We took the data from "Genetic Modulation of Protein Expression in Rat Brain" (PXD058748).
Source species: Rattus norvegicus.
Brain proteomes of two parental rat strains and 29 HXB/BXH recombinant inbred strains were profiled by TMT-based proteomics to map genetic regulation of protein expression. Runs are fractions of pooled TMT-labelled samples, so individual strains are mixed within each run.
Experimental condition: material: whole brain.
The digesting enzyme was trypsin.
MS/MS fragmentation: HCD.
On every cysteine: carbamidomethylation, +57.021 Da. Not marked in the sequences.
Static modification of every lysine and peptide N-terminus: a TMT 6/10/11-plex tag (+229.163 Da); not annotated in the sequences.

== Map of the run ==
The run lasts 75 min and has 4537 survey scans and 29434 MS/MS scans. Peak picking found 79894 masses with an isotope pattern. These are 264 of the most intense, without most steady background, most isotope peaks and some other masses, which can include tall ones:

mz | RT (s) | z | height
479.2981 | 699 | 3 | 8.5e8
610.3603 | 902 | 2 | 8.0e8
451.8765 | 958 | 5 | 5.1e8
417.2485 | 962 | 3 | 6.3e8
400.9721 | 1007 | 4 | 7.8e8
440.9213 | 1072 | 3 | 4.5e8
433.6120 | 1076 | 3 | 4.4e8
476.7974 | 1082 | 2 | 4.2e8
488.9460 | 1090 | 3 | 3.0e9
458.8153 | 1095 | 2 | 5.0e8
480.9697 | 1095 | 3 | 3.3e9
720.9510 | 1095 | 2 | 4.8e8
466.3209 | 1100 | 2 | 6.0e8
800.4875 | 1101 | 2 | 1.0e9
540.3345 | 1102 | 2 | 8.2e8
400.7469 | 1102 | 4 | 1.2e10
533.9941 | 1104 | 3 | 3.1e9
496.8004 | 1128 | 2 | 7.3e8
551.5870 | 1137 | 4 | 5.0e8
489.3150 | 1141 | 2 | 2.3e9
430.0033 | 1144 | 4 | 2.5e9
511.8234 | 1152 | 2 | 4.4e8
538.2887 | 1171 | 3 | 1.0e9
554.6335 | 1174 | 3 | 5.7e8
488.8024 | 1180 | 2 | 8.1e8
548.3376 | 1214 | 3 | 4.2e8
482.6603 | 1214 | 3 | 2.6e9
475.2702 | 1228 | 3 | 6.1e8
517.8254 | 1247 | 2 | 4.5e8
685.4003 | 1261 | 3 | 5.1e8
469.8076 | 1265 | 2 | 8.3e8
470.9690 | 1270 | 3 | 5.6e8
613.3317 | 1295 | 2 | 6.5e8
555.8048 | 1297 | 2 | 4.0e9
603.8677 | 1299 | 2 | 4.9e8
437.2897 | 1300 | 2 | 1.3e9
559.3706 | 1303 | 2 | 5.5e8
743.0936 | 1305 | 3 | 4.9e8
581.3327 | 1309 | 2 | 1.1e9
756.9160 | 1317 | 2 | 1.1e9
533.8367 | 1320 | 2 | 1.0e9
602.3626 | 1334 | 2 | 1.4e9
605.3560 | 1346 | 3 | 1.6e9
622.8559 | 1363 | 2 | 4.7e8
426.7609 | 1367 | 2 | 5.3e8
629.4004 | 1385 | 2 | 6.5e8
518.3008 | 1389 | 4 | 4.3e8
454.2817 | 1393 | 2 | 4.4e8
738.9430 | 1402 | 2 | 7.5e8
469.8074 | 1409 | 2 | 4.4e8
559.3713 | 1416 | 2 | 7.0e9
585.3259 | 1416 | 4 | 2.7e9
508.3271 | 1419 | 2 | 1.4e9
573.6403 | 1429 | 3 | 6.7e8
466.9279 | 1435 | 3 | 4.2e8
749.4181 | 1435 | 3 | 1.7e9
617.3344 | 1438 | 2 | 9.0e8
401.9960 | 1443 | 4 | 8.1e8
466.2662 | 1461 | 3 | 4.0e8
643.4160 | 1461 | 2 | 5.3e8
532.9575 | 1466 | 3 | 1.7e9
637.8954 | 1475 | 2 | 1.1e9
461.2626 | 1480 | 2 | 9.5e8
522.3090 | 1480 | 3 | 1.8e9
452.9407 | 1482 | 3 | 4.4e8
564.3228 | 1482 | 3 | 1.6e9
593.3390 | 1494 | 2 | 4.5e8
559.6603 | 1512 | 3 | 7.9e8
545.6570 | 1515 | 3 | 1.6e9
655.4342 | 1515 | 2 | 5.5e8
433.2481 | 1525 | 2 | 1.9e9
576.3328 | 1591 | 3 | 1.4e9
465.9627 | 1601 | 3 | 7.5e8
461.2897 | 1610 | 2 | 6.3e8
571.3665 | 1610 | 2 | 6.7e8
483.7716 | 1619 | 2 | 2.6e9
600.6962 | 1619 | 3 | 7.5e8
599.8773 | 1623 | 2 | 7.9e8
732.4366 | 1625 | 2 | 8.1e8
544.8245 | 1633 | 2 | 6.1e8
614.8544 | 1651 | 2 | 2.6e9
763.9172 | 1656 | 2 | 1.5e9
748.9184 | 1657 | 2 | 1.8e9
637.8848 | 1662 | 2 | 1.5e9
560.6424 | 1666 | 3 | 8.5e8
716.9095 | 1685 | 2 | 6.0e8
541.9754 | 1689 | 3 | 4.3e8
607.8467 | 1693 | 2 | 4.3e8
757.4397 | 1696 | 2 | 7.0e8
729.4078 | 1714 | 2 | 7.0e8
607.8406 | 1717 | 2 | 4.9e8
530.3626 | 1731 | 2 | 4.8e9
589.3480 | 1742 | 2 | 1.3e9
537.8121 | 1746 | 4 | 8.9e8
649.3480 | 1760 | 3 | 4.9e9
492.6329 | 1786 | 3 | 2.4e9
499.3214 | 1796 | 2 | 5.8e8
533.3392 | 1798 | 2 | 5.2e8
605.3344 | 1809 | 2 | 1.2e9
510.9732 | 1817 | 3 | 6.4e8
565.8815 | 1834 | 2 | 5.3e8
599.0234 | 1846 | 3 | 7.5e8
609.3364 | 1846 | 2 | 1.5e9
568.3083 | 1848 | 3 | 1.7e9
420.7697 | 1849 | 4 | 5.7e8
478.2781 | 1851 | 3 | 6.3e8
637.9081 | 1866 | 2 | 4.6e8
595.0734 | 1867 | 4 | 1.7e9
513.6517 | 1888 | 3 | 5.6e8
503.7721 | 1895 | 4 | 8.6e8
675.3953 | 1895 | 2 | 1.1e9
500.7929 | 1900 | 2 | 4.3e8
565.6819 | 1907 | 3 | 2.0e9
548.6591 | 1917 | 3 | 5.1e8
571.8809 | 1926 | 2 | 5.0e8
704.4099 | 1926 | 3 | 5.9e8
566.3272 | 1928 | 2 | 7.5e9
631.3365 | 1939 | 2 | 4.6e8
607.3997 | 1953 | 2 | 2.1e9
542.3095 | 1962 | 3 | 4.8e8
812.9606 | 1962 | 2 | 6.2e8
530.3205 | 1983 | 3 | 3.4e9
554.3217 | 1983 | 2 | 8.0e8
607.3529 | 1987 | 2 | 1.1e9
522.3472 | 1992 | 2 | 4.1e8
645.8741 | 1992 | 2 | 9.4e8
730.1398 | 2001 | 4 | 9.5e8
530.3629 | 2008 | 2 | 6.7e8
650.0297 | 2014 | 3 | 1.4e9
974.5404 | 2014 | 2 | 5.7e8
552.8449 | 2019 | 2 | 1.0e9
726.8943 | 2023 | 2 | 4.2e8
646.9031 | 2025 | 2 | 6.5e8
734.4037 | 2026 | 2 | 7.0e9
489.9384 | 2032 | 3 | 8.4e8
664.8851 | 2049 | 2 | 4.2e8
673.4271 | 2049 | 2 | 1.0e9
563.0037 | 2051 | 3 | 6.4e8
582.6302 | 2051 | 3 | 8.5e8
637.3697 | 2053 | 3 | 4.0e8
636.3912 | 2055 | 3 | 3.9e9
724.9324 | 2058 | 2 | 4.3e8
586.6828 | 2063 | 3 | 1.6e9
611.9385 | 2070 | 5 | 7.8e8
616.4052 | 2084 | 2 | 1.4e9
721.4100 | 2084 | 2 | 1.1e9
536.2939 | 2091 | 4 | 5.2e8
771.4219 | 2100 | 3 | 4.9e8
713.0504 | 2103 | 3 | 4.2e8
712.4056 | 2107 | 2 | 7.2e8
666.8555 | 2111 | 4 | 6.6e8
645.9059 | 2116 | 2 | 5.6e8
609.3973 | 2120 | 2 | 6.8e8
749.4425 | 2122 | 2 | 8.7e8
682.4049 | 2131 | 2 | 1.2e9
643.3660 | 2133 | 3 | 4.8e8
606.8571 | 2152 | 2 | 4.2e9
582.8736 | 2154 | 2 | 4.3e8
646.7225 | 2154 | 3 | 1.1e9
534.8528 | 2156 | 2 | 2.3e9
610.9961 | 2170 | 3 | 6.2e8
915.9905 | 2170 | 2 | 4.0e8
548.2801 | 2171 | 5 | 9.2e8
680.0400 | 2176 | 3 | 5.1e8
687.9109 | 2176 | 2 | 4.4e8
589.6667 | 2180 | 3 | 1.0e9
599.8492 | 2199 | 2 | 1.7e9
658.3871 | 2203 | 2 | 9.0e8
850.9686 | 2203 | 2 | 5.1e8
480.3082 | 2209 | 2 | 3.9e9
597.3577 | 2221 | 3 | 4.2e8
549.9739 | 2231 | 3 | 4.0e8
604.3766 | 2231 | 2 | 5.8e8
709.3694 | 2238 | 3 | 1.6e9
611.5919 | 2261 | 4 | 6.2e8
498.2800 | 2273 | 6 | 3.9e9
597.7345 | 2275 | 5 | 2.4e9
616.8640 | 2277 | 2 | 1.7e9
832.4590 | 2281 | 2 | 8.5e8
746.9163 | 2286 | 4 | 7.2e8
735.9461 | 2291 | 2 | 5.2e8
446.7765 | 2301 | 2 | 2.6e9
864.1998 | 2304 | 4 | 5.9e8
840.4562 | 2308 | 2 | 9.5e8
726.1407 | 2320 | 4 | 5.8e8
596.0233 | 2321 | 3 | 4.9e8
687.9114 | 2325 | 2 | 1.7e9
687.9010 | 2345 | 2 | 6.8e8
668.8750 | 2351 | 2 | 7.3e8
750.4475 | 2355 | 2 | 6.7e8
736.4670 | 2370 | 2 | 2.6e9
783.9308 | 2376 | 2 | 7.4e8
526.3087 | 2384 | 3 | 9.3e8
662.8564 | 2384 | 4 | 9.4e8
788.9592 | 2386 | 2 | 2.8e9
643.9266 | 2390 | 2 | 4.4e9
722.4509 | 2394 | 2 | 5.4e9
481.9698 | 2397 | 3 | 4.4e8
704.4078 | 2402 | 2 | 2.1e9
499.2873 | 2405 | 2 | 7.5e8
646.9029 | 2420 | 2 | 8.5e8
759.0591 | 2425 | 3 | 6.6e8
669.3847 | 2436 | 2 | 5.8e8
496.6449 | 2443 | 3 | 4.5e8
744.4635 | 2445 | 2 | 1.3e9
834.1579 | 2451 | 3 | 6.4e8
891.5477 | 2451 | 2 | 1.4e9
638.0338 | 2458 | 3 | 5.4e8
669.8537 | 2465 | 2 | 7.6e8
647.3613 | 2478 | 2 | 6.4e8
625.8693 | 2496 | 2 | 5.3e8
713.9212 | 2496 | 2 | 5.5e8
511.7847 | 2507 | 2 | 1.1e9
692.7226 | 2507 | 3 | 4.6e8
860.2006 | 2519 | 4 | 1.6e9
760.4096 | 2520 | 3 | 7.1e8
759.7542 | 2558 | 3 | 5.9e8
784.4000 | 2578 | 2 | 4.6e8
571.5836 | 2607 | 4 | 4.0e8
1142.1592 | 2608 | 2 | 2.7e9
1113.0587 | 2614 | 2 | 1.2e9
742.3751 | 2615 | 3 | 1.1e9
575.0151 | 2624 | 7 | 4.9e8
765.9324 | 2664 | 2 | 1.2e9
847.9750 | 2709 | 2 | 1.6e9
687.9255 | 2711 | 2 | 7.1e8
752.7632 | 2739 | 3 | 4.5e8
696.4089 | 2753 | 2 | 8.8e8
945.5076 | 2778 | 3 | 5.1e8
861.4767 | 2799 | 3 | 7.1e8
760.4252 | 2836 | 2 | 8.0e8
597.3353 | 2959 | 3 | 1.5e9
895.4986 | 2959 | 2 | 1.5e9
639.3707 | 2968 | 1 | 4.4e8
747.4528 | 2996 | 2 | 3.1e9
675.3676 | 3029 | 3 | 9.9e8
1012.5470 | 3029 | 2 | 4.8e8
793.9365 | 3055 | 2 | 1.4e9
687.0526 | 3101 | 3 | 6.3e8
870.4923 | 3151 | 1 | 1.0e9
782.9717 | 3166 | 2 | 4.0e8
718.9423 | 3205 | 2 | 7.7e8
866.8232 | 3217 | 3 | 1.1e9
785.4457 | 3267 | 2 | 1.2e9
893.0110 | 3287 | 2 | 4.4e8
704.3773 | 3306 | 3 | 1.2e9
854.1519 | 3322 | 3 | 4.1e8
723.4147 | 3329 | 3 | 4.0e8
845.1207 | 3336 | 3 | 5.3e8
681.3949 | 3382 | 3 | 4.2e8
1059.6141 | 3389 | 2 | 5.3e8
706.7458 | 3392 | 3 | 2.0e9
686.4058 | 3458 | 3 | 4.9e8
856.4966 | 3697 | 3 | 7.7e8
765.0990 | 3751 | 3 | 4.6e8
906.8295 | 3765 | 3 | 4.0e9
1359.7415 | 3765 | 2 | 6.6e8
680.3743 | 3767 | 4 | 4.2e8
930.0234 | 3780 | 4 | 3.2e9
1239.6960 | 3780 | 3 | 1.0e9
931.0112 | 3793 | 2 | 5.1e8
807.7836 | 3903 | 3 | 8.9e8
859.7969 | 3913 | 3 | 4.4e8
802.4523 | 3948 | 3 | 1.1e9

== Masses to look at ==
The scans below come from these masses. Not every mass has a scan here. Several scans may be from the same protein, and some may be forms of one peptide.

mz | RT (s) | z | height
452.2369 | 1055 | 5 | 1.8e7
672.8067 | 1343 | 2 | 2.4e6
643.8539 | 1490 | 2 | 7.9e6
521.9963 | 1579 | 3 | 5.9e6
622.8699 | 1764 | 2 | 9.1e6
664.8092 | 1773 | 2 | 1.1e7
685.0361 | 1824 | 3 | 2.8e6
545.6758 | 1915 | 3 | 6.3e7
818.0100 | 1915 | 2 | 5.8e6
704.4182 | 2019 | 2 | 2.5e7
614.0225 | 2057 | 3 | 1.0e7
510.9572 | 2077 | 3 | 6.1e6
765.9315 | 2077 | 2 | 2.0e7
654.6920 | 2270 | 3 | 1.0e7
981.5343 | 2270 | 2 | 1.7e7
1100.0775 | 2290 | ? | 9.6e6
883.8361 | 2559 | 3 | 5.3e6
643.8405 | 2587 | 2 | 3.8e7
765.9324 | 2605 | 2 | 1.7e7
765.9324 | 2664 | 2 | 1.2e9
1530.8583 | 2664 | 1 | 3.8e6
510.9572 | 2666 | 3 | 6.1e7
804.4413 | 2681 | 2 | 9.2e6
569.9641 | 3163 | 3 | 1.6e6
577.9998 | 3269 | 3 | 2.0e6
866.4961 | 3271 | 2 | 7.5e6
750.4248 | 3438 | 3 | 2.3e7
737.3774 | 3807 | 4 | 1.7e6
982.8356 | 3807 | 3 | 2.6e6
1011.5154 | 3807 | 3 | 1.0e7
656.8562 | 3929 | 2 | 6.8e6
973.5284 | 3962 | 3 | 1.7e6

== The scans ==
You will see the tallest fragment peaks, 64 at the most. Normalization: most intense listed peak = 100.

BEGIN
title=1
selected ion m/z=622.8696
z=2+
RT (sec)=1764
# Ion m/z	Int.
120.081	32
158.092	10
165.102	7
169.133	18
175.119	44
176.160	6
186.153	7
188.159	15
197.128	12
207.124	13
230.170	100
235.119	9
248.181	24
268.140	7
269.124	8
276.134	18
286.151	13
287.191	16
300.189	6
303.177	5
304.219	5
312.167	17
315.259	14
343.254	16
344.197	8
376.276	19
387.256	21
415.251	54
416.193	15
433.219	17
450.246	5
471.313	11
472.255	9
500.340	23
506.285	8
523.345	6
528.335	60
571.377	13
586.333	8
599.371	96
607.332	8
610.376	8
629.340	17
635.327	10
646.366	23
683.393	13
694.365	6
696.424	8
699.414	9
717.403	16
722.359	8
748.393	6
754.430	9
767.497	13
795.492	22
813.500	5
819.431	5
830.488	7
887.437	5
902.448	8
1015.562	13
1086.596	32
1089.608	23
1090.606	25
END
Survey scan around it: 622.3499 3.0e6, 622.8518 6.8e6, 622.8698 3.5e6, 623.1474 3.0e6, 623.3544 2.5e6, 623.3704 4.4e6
Match: GQLAPVFQR
Conf.: 0.99
From: Conserved oligomeric Golgi complex subunit 8 (Cog8, A6IYY8)
Assigned peaks:
ion	m/z
imm. F	120.081
y1-NH3	158.092
int. PV-CO	169.133
y1	175.119
int. PV	197.128
whole tag	230.170
int. FQ	276.134
y2-NH3	286.151
b1	287.191
y2	303.177
int. PVF	344.197
a2	387.256
b2	415.251
y3-NH3	433.219
y3	450.246
int. PVFQ	472.255
a3	500.340
b3	528.335
a4	571.377
b4	599.371
y5-NH3	629.340
y5	646.366
b5	696.424
y6	717.403
a6	767.497
b6	795.492
y7	830.488

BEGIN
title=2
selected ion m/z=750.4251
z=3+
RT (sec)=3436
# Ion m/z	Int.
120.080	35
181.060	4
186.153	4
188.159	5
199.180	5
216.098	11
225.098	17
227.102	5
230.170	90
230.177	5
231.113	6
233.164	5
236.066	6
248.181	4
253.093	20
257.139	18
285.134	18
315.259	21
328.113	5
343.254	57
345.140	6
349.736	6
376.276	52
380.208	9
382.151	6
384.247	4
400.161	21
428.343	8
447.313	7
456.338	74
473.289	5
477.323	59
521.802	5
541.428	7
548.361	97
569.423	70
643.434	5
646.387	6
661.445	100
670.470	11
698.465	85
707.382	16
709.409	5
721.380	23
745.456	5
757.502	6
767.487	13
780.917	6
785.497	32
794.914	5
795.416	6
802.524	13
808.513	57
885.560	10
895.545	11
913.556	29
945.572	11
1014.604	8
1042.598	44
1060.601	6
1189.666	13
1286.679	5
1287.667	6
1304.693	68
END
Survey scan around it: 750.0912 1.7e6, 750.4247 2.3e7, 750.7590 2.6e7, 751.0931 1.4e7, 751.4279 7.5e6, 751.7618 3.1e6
Match: LLLESQEFDHFLATK
Conf.: 0.99
From: 2-oxoadipate dehydrogenase complex component E1 (Dhtkd1, Q4KLP0)
Assigned peaks:
ion	m/z
imm. F	120.080
int. SQ	216.098
int. DH-CO	225.098
whole tag	230.170
int. DH	253.093
int. HF-CO	257.139
int. HF	285.134
a1	315.259
b1	343.254
int. ESQ	345.140
y1	376.276
int. FDH	400.161
a2	428.343
b2	456.338
y6++	473.289
y2	477.323
y7-H2O++	521.802
a3	541.428
y3	548.361
b3	569.423
y4-H2O	643.434
y4	661.445
a4	670.470
b4	698.465
b10++	721.380
a5	757.502
b5-H2O	767.487
b5	785.497
b11++	794.914
b11++ isotope	795.416
y5	808.513
a6	885.560
b6-H2O	895.545
b6	913.556
y6	945.572
a7	1014.604
b7	1042.598
y7	1060.601
b8	1189.666
b9-H2O	1286.679
b9-NH3	1287.667
b9	1304.693

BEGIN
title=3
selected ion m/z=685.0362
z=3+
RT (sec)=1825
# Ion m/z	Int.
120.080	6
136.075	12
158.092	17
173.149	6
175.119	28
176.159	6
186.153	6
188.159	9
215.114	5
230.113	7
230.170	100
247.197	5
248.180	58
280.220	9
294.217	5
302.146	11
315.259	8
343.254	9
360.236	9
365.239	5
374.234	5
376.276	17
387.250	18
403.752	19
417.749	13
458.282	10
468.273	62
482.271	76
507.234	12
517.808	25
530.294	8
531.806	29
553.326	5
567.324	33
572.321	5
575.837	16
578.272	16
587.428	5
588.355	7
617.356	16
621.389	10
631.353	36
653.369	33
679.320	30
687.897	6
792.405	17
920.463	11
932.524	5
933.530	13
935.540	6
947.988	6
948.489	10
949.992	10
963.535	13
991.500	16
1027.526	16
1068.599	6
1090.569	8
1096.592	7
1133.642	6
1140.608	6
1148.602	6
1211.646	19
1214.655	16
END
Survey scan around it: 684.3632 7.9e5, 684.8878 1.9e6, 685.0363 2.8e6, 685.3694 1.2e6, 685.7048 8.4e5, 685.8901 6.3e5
Match: KCSEVAQLTAGMSGR
Conf.: 0.99
From: ATPase family AAA domain-containing protein 3A (Atad3a, Q3KRE0)
Assigned peaks:
ion	m/z
y1-NH3	158.092
y1	175.119
y2-NH3	215.114
int. TAG	230.113
whole tag	230.170
b1++	294.217
y3-NH3	302.146
b2++	374.234
b3++	417.749
b4++	482.271
y5	507.234
b5++	531.806
b6++	567.324
y6	578.272
b1	587.428
b7++	631.353
y7	679.320
b8++	687.897
y8	792.405
y9	920.463
a4	935.540
b4	963.535
y10	991.500
y11	1090.569
b6	1133.642

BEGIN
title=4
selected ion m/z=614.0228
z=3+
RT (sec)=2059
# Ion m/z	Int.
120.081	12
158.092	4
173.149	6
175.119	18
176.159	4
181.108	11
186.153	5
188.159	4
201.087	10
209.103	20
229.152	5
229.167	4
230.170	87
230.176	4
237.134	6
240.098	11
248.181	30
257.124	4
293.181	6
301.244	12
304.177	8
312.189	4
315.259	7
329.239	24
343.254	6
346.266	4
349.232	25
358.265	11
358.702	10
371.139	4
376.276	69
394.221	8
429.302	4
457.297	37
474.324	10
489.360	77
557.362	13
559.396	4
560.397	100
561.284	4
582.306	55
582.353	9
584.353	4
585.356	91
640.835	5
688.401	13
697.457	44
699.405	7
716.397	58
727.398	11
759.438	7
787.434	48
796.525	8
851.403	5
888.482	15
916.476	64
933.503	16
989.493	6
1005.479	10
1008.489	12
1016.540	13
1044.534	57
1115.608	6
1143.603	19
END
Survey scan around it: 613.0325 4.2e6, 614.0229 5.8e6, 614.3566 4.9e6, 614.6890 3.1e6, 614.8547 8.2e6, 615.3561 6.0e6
Match: VQQMAEQVHALK
Conf.: 0.99
From: Golgin subfamily A member 2 (Golga2, Q62839)
Assigned peaks:
ion	m/z
int. HA-CO	181.108
int. AE	201.087
int. HA	209.103
whole tag	230.170
int. VH	237.134
int. QQ	257.124
a1	301.244
b1	329.239
y4++	349.232
y1-H2O	358.265
y1	376.276
a2	429.302
b2	457.297
y2	489.360
a3	557.362
y3	560.397
b3	585.356
b9++	640.835
a4	688.401
y4	697.457
b4	716.397
a5	759.438
b5	787.434
y5	796.525
a6	888.482
b6	916.476
a7	1016.540
b7	1044.534
a8	1115.608
b8	1143.603

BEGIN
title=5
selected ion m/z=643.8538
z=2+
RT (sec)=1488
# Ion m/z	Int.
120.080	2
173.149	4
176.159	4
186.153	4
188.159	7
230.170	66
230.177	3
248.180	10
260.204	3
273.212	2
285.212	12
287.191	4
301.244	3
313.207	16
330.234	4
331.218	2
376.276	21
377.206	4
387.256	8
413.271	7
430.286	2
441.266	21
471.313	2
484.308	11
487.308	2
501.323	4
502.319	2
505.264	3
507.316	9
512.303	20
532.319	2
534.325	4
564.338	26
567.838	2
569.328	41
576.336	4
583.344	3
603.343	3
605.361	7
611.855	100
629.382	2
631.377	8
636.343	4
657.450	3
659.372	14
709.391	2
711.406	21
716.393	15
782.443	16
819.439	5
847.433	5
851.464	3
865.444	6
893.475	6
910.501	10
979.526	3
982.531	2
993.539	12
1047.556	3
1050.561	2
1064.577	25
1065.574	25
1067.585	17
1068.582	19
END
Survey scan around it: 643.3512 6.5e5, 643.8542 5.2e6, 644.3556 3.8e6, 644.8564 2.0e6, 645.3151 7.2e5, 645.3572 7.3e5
Match: M[+15.9949]QAFGMK
Conf.: 0.99
From: D-3-phosphoglycerate dehydrogenase (Phgdh, O08651)
Assigned peaks:
ion	m/z
imm. F	120.080
whole tag	230.170
y1	376.276
b1	377.206
b2-CH4SO	441.266
b2	505.264
y2	507.316
b3-CH4SO	512.303
y3	564.338
precursor-CH4SO++	611.855
b4-CH4SO	659.372
y4	711.406
b5-CH4SO	716.393
y5	782.443
b6-CH4SO	847.433
y6-NH3	893.475
y6	910.501

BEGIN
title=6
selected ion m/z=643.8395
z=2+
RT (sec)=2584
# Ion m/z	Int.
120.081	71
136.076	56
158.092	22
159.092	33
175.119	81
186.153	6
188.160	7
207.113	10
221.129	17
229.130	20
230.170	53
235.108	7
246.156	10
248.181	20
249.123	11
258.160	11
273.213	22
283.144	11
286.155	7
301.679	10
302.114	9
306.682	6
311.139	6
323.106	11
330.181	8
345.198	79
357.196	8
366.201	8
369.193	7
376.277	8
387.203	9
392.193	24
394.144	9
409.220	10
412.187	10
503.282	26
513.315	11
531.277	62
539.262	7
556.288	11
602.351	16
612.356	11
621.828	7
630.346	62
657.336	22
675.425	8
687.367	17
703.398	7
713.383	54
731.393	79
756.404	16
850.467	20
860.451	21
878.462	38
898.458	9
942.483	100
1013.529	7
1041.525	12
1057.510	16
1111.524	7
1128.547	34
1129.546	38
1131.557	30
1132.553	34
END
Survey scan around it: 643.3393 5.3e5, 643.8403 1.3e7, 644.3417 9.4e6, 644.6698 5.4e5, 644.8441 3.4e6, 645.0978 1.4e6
Match: DWVTFYAR
Conf.: 0.99
From: protein-ribulosamine 3-kinase (Fn3krp, F7F739)
Assigned peaks:
ion	m/z
imm. F	120.081
imm. Y	136.076
y1-NH3	158.092
imm. W	159.092
y1	175.119
int. YA-CO	207.113
int. TF-CO	221.129
y2-NH3	229.130
whole tag	230.170
int. YA	235.108
y2	246.156
int. TF	249.123
int. WV-CO	258.160
int. FY-CO	283.144
int. WV	286.155
int. FY	311.139
b1	345.198
int. WVT-H2O	369.193
int. WVT	387.203
y3-NH3	392.193
y3	409.220
int. TFY	412.187
a2	503.282
b2	531.277
y4-NH3	539.262
y4	556.288
a3	602.351
b3	630.346
y5	657.336
a4	703.398
b4-H2O	713.383
b4	731.393
y6	756.404
a5	850.467
b5-H2O	860.451
b5	878.462
y7	942.483
a6	1013.529
b6	1041.525

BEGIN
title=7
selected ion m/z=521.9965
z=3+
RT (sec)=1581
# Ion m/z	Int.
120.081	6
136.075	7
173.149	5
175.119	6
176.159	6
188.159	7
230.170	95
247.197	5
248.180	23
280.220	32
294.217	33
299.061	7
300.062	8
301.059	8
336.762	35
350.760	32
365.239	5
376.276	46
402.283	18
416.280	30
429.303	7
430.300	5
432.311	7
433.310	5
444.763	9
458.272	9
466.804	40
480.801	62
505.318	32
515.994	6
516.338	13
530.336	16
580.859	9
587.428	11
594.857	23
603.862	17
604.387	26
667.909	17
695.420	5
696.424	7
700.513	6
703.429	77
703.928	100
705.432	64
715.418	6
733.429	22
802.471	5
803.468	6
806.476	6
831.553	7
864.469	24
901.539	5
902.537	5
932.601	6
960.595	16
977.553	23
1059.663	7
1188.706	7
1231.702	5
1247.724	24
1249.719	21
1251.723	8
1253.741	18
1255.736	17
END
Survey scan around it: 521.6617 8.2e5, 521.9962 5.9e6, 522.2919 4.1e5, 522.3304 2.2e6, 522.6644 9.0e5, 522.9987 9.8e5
Match: KLMEVEK
Conf.: 0.99
From: Nucleoprotein TPR (Tpr, F1MA98)
Assigned peaks:
ion	m/z
whole tag	230.170
b1++	294.217
b2++	350.760
y1	376.276
b3++	416.280
b4++	480.801
y2	505.318
precursor-H2O+++	515.994
b5++	530.336
b1	587.428
b6++	594.857
y3	604.387
b2	700.513
y4-H2O	715.418
y4	733.429
b3	831.553
y5	864.469
a4	932.601
b4	960.595
y6	977.553
b5	1059.663
b6	1188.706

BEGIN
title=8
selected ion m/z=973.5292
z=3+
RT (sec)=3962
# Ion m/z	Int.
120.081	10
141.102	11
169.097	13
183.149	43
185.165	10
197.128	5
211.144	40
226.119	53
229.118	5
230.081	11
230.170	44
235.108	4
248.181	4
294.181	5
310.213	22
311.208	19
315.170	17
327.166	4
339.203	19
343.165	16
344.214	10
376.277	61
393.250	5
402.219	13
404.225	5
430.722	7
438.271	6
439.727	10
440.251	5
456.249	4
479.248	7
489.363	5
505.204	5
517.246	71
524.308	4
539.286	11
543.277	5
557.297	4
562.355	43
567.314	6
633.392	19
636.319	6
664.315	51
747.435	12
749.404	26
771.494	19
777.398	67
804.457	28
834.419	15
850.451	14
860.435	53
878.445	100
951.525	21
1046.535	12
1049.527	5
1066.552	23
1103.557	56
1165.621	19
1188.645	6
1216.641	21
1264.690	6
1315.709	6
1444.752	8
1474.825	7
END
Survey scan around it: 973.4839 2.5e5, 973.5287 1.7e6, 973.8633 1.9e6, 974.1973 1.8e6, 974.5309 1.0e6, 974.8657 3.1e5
Match: GDDFLTPAGLVEPLVVDFGNAWK
Conf.: 0.99
From: von Willebrand factor (Vwf, F1M957)
Assigned peaks:
ion	m/z
imm. F	120.081
int. PA-CO	141.102
int. PA	169.097
int. PL-CO	183.149
int. PL	211.144
int. PAG	226.119
int. VE	229.118
whole tag	230.170
int. PLV	310.213
int. TPAG	327.166
int. PAGL	339.203
y1	376.277
b2	402.219
int. PAGLV	438.271
b3	517.246
int. PLVVD	524.308
y2	562.355
int. PAGLVE	567.314
y3	633.392
a4	636.319
b4	664.315
y4	747.435
a5	749.404
b5	777.398
y5	804.457
a6	850.451
b6-H2O	860.435
b6	878.445
y6	951.525
b8	1046.535
y7-NH3	1049.527
y7	1066.552
b9	1103.557
y8	1165.621
a10	1188.645
b10	1216.641
y9	1264.690
b11	1315.709
b12	1444.752
y11	1474.825

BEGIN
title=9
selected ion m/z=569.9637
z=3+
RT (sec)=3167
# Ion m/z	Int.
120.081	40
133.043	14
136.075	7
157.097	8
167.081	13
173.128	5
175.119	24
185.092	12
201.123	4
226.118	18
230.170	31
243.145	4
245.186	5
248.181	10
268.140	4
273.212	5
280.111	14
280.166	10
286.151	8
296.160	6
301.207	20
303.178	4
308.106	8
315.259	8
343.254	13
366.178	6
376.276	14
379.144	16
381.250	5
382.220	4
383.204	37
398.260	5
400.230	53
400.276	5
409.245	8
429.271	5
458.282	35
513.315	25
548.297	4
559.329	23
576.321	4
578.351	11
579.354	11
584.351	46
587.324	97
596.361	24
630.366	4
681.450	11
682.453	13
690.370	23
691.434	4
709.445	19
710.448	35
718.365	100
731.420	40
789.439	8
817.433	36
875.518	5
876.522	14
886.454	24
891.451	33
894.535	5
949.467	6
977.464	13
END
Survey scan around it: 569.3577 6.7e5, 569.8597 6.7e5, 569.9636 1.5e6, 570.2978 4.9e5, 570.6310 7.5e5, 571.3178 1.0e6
Match: IDEMVCFALPQR
Conf.: 0.99
From: ATPase family AAA domain-containing protein 3A (Atad3a, Q3KRE0)
Assigned peaks:
ion	m/z
imm. F	120.081
imm. C(cam)	133.043
y1	175.119
int. PQ	226.118
whole tag	230.170
int. CF-CO	280.111
y2-NH3	286.151
y2	303.178
int. CF	308.106
a1	315.259
b1	343.254
int. CFA	379.144
y3-H2O	382.220
y3-NH3	383.204
y3	400.230
b2	458.282
y4	513.315
a3	559.329
y5	584.351
b3	587.324
a4	690.370
b4	718.365
y6	731.420
a5	789.439
b5	817.433
y7	891.451
a6	949.467
b6	977.464

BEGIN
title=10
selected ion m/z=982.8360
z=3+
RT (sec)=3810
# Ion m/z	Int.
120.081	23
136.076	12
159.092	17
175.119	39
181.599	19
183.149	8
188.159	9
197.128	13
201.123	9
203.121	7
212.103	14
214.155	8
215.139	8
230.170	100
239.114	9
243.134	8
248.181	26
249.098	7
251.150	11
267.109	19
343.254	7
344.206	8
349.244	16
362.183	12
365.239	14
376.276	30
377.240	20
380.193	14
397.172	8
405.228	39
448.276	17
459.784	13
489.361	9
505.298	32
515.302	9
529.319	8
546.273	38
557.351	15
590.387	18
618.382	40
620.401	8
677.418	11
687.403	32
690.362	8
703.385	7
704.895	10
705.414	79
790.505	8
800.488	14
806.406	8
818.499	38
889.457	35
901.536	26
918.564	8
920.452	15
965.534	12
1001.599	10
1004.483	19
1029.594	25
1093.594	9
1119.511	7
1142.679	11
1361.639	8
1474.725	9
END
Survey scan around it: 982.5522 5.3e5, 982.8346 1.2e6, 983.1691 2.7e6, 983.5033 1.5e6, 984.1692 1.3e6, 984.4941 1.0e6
Match: FAGLSLM[+15.9949]QLHELLEDDAQLGDMVR
Conf.: 0.99
From: VPS37B subunit of ESCRT-I (Vps37b, D3ZU64)
Assigned peaks:
ion	m/z
imm. F	120.081
y1	175.119
int. LS	201.123
int. EL-CO	215.139
whole tag	230.170
int. HE-CO	239.114
int. EL	243.134
int. HE-H2O	249.098
int. LH	251.150
int. HE	267.109
a1	349.244
int. LHE-H2O	362.183
b1	377.240
int. LHE	380.193
y3	405.228
b2	448.276
b3	505.298
a4	590.387
b4	618.382
a5	677.418
b5-H2O	687.403
y6	690.362
b5	705.414
a6	790.505
b6-H2O	800.488
b6	818.499
y8	889.457
b7-CH4SO	901.536
b7	965.534
y9	1004.483
b8-CH4SO	1029.594
b8	1093.594
y10	1119.511
b9-CH4SO	1142.679
y12	1361.639
y13	1474.725

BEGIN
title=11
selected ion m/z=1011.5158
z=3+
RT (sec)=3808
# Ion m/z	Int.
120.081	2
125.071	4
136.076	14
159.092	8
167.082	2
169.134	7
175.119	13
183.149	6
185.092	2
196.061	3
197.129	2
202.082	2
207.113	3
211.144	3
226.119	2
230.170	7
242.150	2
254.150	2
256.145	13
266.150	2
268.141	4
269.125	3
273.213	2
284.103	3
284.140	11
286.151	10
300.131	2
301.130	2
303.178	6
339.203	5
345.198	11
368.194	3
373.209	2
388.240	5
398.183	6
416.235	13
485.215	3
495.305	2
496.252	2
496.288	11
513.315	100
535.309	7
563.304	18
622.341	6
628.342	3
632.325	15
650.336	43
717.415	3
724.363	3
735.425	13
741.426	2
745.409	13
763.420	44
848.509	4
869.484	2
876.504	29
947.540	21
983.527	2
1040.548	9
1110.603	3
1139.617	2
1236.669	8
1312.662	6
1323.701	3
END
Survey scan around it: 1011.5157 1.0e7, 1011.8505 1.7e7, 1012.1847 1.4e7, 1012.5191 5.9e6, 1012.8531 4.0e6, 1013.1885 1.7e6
Match: DAFSLLAYSDPWNSPVGNQLDPIQR
Conf.: 0.99
From: RAN binding protein 9 (Ranbp9, A0A8I5Y176)
Assigned peaks:
ion	m/z
imm. F	120.081
imm. Y	136.076
imm. W	159.092
int. SP-H2O	167.082
int. PV-CO	169.134
y1	175.119
int. PI-CO	183.149
int. SP	185.092
int. PV	197.129
int. NS	202.082
int. PI	211.144
whole tag	230.170
int. QL	242.150
int. PVG	254.150
int. PW-CO	256.145
int. PW	284.140
y2-NH3	286.151
int. GNQ	300.131
int. WN	301.130
y2	303.178
int. PIQ	339.203
b1	345.198
int. PVGN	368.194
a2	388.240
int. PWN	398.183
b2	416.235
int. PWNS	485.215
y4-H2O	495.305
int. PVGNQ	496.252
y4-NH3	496.288
y4	513.315
a3	535.309
b3	563.304
a4	622.341
y5	628.342
b4-H2O	632.325
b4	650.336
a5	735.425
y6	741.426
b5-H2O	745.409
b5	763.420
a6	848.509
y7	869.484
b6	876.504
b7	947.540
y8	983.527
y9	1040.548
b8	1110.603
y10	1139.617
y11	1236.669
b10	1312.662
y12	1323.701

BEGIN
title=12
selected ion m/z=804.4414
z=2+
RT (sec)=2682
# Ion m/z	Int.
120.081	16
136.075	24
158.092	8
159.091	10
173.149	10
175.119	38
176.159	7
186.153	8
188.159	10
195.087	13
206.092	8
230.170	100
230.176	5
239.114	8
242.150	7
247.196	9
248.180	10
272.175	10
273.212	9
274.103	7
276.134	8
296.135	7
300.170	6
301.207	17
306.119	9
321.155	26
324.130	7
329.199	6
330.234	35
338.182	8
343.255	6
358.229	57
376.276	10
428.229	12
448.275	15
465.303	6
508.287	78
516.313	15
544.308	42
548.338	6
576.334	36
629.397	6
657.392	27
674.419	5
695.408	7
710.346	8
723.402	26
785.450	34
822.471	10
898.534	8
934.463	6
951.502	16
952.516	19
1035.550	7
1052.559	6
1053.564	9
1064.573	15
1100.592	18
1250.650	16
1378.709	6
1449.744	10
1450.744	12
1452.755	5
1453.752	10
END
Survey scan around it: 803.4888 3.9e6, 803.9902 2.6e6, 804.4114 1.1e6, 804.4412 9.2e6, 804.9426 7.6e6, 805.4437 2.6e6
Match: QWIQISDAVYR
Conf.: 0.99
From: Protein Niban 2 (Niban2, B4F7E8)
Assigned peaks:
ion	m/z
imm. Y	136.075
y1-NH3	158.092
imm. W	159.091
y1	175.119
whole tag	230.170
int. IQ	242.150
int. WI-CO	272.175
int. SDA	274.103
int. WI	300.170
y2-NH3	321.155
a1	330.234
y2	338.182
b1	358.229
int. WIQ	428.229
y4	508.287
a2	516.313
b2	544.308
a3	629.397
b3	657.392
y6	710.346
b4	785.450
b5	898.534
y8-NH3	934.463
y9	1064.573
b7	1100.592
y10	1250.650

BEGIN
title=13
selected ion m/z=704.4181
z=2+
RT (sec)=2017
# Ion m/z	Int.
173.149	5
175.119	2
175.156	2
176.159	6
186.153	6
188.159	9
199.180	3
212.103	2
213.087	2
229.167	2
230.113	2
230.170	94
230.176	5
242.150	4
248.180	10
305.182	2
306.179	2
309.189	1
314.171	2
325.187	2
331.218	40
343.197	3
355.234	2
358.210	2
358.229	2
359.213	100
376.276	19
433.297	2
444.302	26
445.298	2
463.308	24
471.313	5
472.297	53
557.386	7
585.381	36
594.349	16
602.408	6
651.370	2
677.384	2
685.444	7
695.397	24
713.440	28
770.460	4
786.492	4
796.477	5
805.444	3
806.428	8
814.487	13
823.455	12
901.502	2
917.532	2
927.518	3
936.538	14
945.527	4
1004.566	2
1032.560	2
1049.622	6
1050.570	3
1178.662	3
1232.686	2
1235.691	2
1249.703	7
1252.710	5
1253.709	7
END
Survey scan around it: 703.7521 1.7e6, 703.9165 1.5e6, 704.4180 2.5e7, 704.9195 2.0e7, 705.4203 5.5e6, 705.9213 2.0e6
Match: EILQTMSK
Conf.: 0.99
From: Polyribonucleotide nucleotidyltransferase 1, mitochondrial (Pnpt1, G3V6G7)
Assigned peaks:
ion	m/z
int. QT-H2O	212.103
int. QT	230.113
whole tag	230.170
int. LQ	242.150
int. LQT-H2O	325.187
a1	331.218
int. LQT	343.197
int. ILQ	355.234
b1	359.213
y1	376.276
a2	444.302
y2-H2O	445.298
y2	463.308
b2	472.297
a3	557.386
b3	585.381
y3	594.349
y4-H2O	677.384
a4	685.444
y4	695.397
b4	713.440
a5	786.492
b5-H2O	796.477
y5-H2O	805.444
y5-NH3	806.428
b5	814.487
y5	823.455
a6	917.532
b6-H2O	927.518
y6	936.538
b6	945.527
a7	1004.566
b7	1032.560
y7	1049.622

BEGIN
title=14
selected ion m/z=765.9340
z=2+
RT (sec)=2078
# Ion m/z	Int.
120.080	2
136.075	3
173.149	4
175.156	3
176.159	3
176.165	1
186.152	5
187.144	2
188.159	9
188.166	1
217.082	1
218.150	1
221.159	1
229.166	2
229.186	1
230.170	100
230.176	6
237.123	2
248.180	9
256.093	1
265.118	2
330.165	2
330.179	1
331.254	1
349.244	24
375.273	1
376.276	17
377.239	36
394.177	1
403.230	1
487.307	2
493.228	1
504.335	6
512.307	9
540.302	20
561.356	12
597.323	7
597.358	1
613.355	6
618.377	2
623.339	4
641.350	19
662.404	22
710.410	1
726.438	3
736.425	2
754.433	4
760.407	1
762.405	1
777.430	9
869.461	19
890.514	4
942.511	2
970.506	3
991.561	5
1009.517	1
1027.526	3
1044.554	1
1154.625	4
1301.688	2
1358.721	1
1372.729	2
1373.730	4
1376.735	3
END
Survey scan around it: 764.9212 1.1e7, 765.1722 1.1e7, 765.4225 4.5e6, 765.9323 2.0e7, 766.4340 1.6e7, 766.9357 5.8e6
Match: FYTIDTGQK
Conf.: 0.99
From: Oxidation resistance protein 1 (Oxr1, A0A8I6A1T7)
Assigned peaks:
ion	m/z
imm. F	120.080
imm. Y	136.075
int. DT	217.082
whole tag	230.170
int. YT-CO	237.123
int. YT	265.118
int. TID	330.165
a1	349.244
y1	376.276
b1	377.239
y2-NH3	487.307
int. YTID	493.228
y2	504.335
a2	512.307
b2	540.302
y3	561.356
a3	613.355
b3-H2O	623.339
b3	641.350
y4	662.404
a4	726.438
b4-H2O	736.425
b4	754.433
y5-NH3	760.407
y5	777.430
b5	869.461
y6	890.514
a6	942.511
b6	970.506
y7	991.561
b7-H2O	1009.517
b7	1027.526
y8	1154.625

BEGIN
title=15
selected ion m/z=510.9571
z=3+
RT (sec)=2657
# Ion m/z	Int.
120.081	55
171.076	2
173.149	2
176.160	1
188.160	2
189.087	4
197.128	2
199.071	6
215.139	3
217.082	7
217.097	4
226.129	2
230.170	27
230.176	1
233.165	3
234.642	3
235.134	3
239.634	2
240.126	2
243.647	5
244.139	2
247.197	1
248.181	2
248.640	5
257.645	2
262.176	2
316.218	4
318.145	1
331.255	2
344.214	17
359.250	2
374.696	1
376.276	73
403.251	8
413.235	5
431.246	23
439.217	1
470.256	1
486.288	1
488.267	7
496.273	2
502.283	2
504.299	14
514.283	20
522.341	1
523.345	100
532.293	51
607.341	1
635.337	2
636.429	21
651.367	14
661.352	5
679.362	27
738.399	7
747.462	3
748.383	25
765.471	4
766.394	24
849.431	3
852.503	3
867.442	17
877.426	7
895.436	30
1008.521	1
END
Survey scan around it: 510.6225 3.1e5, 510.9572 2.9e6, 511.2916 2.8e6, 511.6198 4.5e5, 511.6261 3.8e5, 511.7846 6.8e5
Match: NSTFSELFK
Conf.: 0.99
From: Transketolase (Tkt, P50137)
Assigned peaks:
ion	m/z
imm. F	120.081
int. ST-H2O	171.076
int. ST	189.087
int. SE-H2O	199.071
int. SE	217.082
whole tag	230.170
y2++	262.176
a1	316.218
b1	344.214
y1-NH3	359.250
y1	376.276
a2	403.251
b2-H2O	413.235
b2	431.246
a3	504.299
b3-H2O	514.283
y2	523.345
b3	532.293
y3	636.429
a4	651.367
b4-H2O	661.352
b4	679.362
a5	738.399
y4-H2O	747.462
b5-H2O	748.383
y4	765.471
b5	766.394
y5	852.503
a6	867.442
b6-H2O	877.426
b6	895.436
b7	1008.521

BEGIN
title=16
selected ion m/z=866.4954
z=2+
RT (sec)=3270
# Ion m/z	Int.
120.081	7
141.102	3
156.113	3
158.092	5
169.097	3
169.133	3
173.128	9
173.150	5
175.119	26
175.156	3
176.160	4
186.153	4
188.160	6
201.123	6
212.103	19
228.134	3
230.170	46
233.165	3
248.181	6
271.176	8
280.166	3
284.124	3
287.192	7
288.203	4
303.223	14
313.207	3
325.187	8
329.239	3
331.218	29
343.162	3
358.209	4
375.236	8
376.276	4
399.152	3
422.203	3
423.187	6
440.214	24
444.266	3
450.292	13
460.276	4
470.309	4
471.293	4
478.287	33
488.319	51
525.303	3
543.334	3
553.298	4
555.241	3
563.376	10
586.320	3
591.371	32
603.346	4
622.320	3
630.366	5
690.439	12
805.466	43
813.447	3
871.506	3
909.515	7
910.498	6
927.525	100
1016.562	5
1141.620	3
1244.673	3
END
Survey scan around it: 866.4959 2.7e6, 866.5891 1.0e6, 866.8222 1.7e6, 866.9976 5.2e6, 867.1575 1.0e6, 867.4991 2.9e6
Match: TFLVDPNLDLSIR
Conf.: 0.99
From: Gamma-tubulin complex component (Tubgcp2, A6HXD6)
Assigned peaks:
ion	m/z
imm. F	120.081
y1-NH3	158.092
int. LS-CO	173.128
y1	175.119
int. LS	201.123
int. PN	212.103
int. NL	228.134
whole tag	230.170
y2-NH3	271.176
y2	288.203
a1	303.223
int. PNL	325.187
b1	331.218
int. NLD	343.162
y3-NH3	358.209
y3	375.236
int. DPNL	440.214
a2	450.292
b2-H2O	460.276
y4-H2O	470.309
y4-NH3	471.293
b2	478.287
y4	488.319
int. PNLDL	553.298
a3	563.376
y5-NH3	586.320
b3	591.371
y5	603.346
b4	690.439
b5	805.466
y7-NH3	813.447
y8-H2O	909.515
y8-NH3	910.498
y8	927.525
b7	1016.562
y10	1141.620
b9	1244.673

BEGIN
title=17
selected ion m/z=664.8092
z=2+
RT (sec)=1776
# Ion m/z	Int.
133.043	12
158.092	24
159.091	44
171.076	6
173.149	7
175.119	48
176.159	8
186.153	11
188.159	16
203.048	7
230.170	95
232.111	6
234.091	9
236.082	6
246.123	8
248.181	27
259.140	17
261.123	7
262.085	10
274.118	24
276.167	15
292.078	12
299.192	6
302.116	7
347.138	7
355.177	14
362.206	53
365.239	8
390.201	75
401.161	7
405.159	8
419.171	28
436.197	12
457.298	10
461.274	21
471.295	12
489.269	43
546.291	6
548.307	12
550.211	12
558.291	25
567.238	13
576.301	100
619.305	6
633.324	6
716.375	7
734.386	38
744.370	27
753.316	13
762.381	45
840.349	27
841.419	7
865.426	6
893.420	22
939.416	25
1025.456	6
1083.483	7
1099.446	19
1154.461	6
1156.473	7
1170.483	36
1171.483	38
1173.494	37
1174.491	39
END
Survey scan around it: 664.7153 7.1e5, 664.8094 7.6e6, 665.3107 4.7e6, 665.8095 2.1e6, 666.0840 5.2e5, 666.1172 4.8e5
Match: CVSWMCTR
Conf.: 0.99
From: WD repeat and FYVE domain-containing protein 1 (Wdfy1, A0A0G2K3L8)
Assigned peaks:
ion	m/z
imm. C(cam)	133.043
y1-NH3	158.092
imm. W	159.091
y1	175.119
whole tag	230.170
int. CT-CO	234.091
int. SW-CO	246.123
y2-NH3	259.140
int. CT	262.085
int. SW	274.118
y2	276.167
int. MC	292.078
a1	362.206
b1	390.201
int. SWM	405.159
y3-NH3	419.171
y3	436.197
a2	461.274
b2	489.269
a3	548.307
y4-NH3	550.211
b3-H2O	558.291
y4	567.238
b3	576.301
a4	734.386
b4-H2O	744.370
y5	753.316
b4	762.381
y6	840.349
a5	865.426
b5	893.420
y7	939.416

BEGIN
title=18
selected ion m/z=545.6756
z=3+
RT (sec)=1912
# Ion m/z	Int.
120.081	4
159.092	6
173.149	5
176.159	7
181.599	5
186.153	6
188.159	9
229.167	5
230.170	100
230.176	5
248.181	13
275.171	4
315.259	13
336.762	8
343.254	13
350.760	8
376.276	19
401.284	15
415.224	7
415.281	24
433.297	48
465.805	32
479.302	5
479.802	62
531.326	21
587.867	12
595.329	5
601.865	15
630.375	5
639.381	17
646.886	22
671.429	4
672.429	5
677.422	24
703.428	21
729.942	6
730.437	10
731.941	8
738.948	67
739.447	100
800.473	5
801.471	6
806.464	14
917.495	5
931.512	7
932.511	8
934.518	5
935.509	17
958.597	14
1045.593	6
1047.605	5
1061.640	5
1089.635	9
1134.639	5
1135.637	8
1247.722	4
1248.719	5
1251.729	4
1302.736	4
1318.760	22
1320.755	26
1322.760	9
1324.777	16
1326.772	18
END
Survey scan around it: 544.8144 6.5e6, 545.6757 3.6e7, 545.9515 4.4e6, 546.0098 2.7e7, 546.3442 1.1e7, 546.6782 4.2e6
Match: LKEEMLGK
Conf.: 0.99
From: Tetratricopeptide repeat protein 1 (Ttc1, F7ER79)
Assigned peaks:
ion	m/z
whole tag	230.170
a1	315.259
b1	343.254
b2++	350.760
y1	376.276
b3++	415.281
y2	433.297
b4++	479.802
b6++	601.865
b7++	630.375
y7++	646.886
y4	677.422
y5	806.464
y6-H2O	917.495
y6	935.509
b4	958.597
a5	1061.640
b5	1089.635

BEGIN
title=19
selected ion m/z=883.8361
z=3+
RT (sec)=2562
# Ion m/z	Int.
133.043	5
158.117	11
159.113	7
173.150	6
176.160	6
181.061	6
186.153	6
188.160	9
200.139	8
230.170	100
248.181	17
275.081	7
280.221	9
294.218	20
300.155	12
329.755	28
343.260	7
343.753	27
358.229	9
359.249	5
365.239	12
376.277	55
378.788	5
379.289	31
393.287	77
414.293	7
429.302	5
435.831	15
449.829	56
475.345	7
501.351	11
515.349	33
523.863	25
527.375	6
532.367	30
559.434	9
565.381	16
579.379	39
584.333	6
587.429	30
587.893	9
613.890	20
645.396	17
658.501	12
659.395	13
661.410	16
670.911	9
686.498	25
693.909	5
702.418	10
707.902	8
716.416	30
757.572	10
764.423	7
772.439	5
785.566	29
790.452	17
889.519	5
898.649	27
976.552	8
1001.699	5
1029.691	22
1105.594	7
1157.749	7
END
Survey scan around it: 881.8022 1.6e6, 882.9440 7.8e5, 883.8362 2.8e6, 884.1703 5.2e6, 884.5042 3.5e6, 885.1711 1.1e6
Match: KVVLMQCNIESVEEGVK
Conf.: 0.99
From: Nuclear receptor-binding protein (Nrbp1, A0A8I6GAD6)
Assigned peaks:
ion	m/z
imm. C(cam)	133.043
whole tag	230.170
int. CN	275.081
b1++	294.218
b2++	343.753
y1-NH3	359.249
y1	376.277
b3++	393.287
b4++	449.829
y2	475.345
b5++	515.349
y3	532.367
a1	559.434
b6++	579.379
b1	587.429
a2	658.501
b7++	659.395
y4	661.410
b2	686.498
b8-NH3++	707.902
b8++	716.416
a3	757.572
y5-H2O	772.439
b3	785.566
y5	790.452
y6	889.519
b4	898.649
y7	976.552
a5	1001.699
b5	1029.691
y8	1105.594
b6	1157.749

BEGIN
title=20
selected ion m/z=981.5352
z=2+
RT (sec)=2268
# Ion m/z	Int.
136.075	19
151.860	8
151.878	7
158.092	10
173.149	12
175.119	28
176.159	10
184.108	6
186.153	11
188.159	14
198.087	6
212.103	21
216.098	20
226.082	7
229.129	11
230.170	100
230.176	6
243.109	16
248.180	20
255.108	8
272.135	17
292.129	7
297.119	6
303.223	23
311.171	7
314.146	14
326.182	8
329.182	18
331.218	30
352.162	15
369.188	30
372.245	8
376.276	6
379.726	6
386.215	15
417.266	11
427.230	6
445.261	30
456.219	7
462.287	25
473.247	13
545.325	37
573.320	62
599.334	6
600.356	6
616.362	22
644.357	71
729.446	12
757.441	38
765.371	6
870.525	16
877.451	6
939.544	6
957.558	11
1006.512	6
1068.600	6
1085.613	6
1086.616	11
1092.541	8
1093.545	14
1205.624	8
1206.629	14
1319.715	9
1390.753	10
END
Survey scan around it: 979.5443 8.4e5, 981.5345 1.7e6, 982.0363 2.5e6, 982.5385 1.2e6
Match: TNQAILSQLYQSPNR
Conf.: 0.99
From: ELAV-like protein 2 (Elavl2, Q8CH84)
Assigned peaks:
ion	m/z
imm. Y	136.075
y1-NH3	158.092
y1	175.119
int. PN-CO	184.108
int. SQ-H2O	198.087
int. PN	212.103
int. SQ	216.098
whole tag	230.170
int. NQ	243.109
y2-NH3	272.135
int. YQ	292.129
a1	303.223
int. LSQ-H2O	311.171
int. NQA	314.146
int. LSQ	329.182
b1	331.218
y3-NH3	369.188
y3	386.215
a2	417.266
int. NQAI	427.230
b2	445.261
y4-NH3	456.219
y4	473.247
a3	545.325
b3	573.320
a4	616.362
b4	644.357
a5	729.446
b5	757.441
b6	870.525
y7	877.451
b7-H2O	939.544
b7	957.558
b8	1085.613
y9	1092.541
y10	1205.624

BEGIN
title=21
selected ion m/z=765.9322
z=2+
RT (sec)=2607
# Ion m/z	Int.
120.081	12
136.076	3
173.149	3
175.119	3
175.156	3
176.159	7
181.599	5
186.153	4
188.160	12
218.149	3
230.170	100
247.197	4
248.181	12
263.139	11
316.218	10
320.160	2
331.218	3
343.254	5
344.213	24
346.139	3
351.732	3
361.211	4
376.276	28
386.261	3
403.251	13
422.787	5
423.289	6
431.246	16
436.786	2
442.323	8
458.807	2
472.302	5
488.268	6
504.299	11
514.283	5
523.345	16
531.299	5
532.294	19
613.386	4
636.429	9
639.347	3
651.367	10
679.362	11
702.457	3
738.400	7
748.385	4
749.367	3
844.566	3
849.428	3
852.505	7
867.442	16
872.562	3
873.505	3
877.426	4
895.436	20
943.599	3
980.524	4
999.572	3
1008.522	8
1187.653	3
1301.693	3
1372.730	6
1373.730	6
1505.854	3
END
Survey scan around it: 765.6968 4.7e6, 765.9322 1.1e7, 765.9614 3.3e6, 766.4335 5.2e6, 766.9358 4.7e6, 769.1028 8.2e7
The same neutral mass as scan 15, at another charge. Shared peaks include scan 15's b3, b4, b6, b7, y1, y2, y3 and y5.
Match: NSTFSELFK
Conf.: 0.99
From: Transketolase (Tkt, P50137)
Assigned peaks:
ion	m/z
imm. F	120.081
whole tag	230.170
a1	316.218
b1	344.213
y1	376.276
a2	403.251
b2	431.246
a3	504.299
b3-H2O	514.283
y2	523.345
b3	532.294
y3	636.429
a4	651.367
b4	679.362
b5-H2O	748.385
b5-NH3	749.367
y5	852.505
a6	867.442
b6-H2O	877.426
b6	895.436
a7	980.524
y6	999.572
b7	1008.522
y8	1187.653

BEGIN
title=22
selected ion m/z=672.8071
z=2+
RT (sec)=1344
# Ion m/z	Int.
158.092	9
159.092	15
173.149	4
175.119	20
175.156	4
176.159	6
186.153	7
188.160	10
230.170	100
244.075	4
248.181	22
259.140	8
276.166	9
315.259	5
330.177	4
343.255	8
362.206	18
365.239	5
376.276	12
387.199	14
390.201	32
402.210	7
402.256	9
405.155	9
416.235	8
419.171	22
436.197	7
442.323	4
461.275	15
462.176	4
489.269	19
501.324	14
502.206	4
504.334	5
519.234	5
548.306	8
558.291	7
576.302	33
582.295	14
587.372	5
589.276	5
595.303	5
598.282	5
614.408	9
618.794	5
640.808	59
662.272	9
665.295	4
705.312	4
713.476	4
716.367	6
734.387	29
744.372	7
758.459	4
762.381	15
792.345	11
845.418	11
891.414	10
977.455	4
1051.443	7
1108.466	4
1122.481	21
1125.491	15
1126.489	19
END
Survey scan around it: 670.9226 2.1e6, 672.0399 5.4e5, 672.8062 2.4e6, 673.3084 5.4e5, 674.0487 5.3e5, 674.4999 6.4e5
Against scan 17, this peptide measures about 16.00 Da heavier. Recurring here: scan 17's b1, b2, b3, b4, y1, y2 and y3.
Match: CVSWM[+15.9949]CTR
Conf.: 0.99
From: WD repeat and FYVE domain-containing protein 1 (Wdfy1, A0A0G2K3L8)
Assigned peaks:
ion	m/z
y1-NH3	158.092
imm. W	159.092
y1	175.119
whole tag	230.170
y2-NH3	259.140
y2	276.166
a1	362.206
b1	390.201
y3-NH3	419.171
y3	436.197
a2	461.275
b2	489.269
y4-CH4SO	519.234
a3	548.306
b3-H2O	558.291
b3	576.302
precursor-CH4SO++	640.808
y5-CH4SO	705.312
a4	734.387
b4-H2O	744.372
b4	762.381
y6-CH4SO	792.345
b5-CH4SO	845.418
b5-H2O	891.414
b6-H2O	1051.443

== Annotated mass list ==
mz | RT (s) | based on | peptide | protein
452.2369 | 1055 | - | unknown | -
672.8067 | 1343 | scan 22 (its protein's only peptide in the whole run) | CVSWM[+15.9949]CTR | Wdfy1 (rests on one peptide)
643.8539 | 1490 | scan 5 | M[+15.9949]QAFGMK | Phgdh
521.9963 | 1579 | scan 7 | KLMEVEK | Tpr
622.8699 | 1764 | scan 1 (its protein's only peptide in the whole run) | GQLAPVFQR | Cog8 (rests on one peptide)
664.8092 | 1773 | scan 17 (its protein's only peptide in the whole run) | CVSWMCTR | Wdfy1 (rests on one peptide)
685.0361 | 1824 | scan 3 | KCSEVAQLTAGMSGR | Atad3a
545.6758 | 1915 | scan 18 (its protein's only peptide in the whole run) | LKEEMLGK | Ttc1 (rests on one peptide)
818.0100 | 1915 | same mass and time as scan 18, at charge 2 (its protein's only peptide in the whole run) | LKEEMLGK | Ttc1 (rests on one peptide)
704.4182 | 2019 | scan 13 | EILQTMSK | Pnpt1
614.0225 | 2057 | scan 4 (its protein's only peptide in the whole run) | VQQMAEQVHALK | Golga2 (rests on one peptide)
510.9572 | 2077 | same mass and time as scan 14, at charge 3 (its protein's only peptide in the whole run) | FYTIDTGQK | Oxr1 (rests on one peptide)
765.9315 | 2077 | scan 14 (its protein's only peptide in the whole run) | FYTIDTGQK | Oxr1 (rests on one peptide)
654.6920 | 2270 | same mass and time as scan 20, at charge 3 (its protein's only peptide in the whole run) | TNQAILSQLYQSPNR | Elavl2 (rests on one peptide)
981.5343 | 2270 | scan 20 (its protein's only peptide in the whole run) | TNQAILSQLYQSPNR | Elavl2 (rests on one peptide)
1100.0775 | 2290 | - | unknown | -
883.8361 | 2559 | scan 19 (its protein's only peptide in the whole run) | KVVLMQCNIESVEEGVK | Nrbp1 (rests on one peptide)
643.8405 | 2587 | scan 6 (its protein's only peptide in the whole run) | DWVTFYAR | Fn3krp (rests on one peptide)
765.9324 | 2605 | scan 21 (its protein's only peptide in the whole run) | NSTFSELFK | Tkt (rests on one peptide)
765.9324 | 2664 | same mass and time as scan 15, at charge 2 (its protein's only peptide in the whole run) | NSTFSELFK | Tkt (rests on one peptide)
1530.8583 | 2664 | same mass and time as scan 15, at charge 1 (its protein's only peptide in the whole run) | NSTFSELFK | Tkt (rests on one peptide)
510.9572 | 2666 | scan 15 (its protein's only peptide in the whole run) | NSTFSELFK | Tkt (rests on one peptide)
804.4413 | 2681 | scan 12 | QWIQISDAVYR | Niban2
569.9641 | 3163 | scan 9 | IDEMVCFALPQR | Atad3a
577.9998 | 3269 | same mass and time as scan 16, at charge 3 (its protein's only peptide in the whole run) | TFLVDPNLDLSIR | Tubgcp2 (rests on one peptide)
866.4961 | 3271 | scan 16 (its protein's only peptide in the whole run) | TFLVDPNLDLSIR | Tubgcp2 (rests on one peptide)
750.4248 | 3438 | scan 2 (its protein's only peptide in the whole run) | LLLESQEFDHFLATK | Dhtkd1 (rests on one peptide)
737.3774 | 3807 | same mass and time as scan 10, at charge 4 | FAGLSLM[+15.9949]QLHELLEDDAQLGDMVR | Vps37b
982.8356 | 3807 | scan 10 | FAGLSLM[+15.9949]QLHELLEDDAQLGDMVR | Vps37b
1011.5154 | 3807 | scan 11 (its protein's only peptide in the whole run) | DAFSLLAYSDPWNSPVGNQLDPIQR | Ranbp9 (rests on one peptide)
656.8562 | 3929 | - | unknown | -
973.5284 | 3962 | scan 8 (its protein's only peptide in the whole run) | GDDFLTPAGLVEPLVVDFGNAWK | Vwf (rests on one peptide)

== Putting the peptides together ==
- Scans 3 and 9: 2 peptides of ATPase family AAA domain-containing protein 3A (Atad3a, Q3KRE0). These scans cover residues 466-477 and 513-527 of its 591 residues.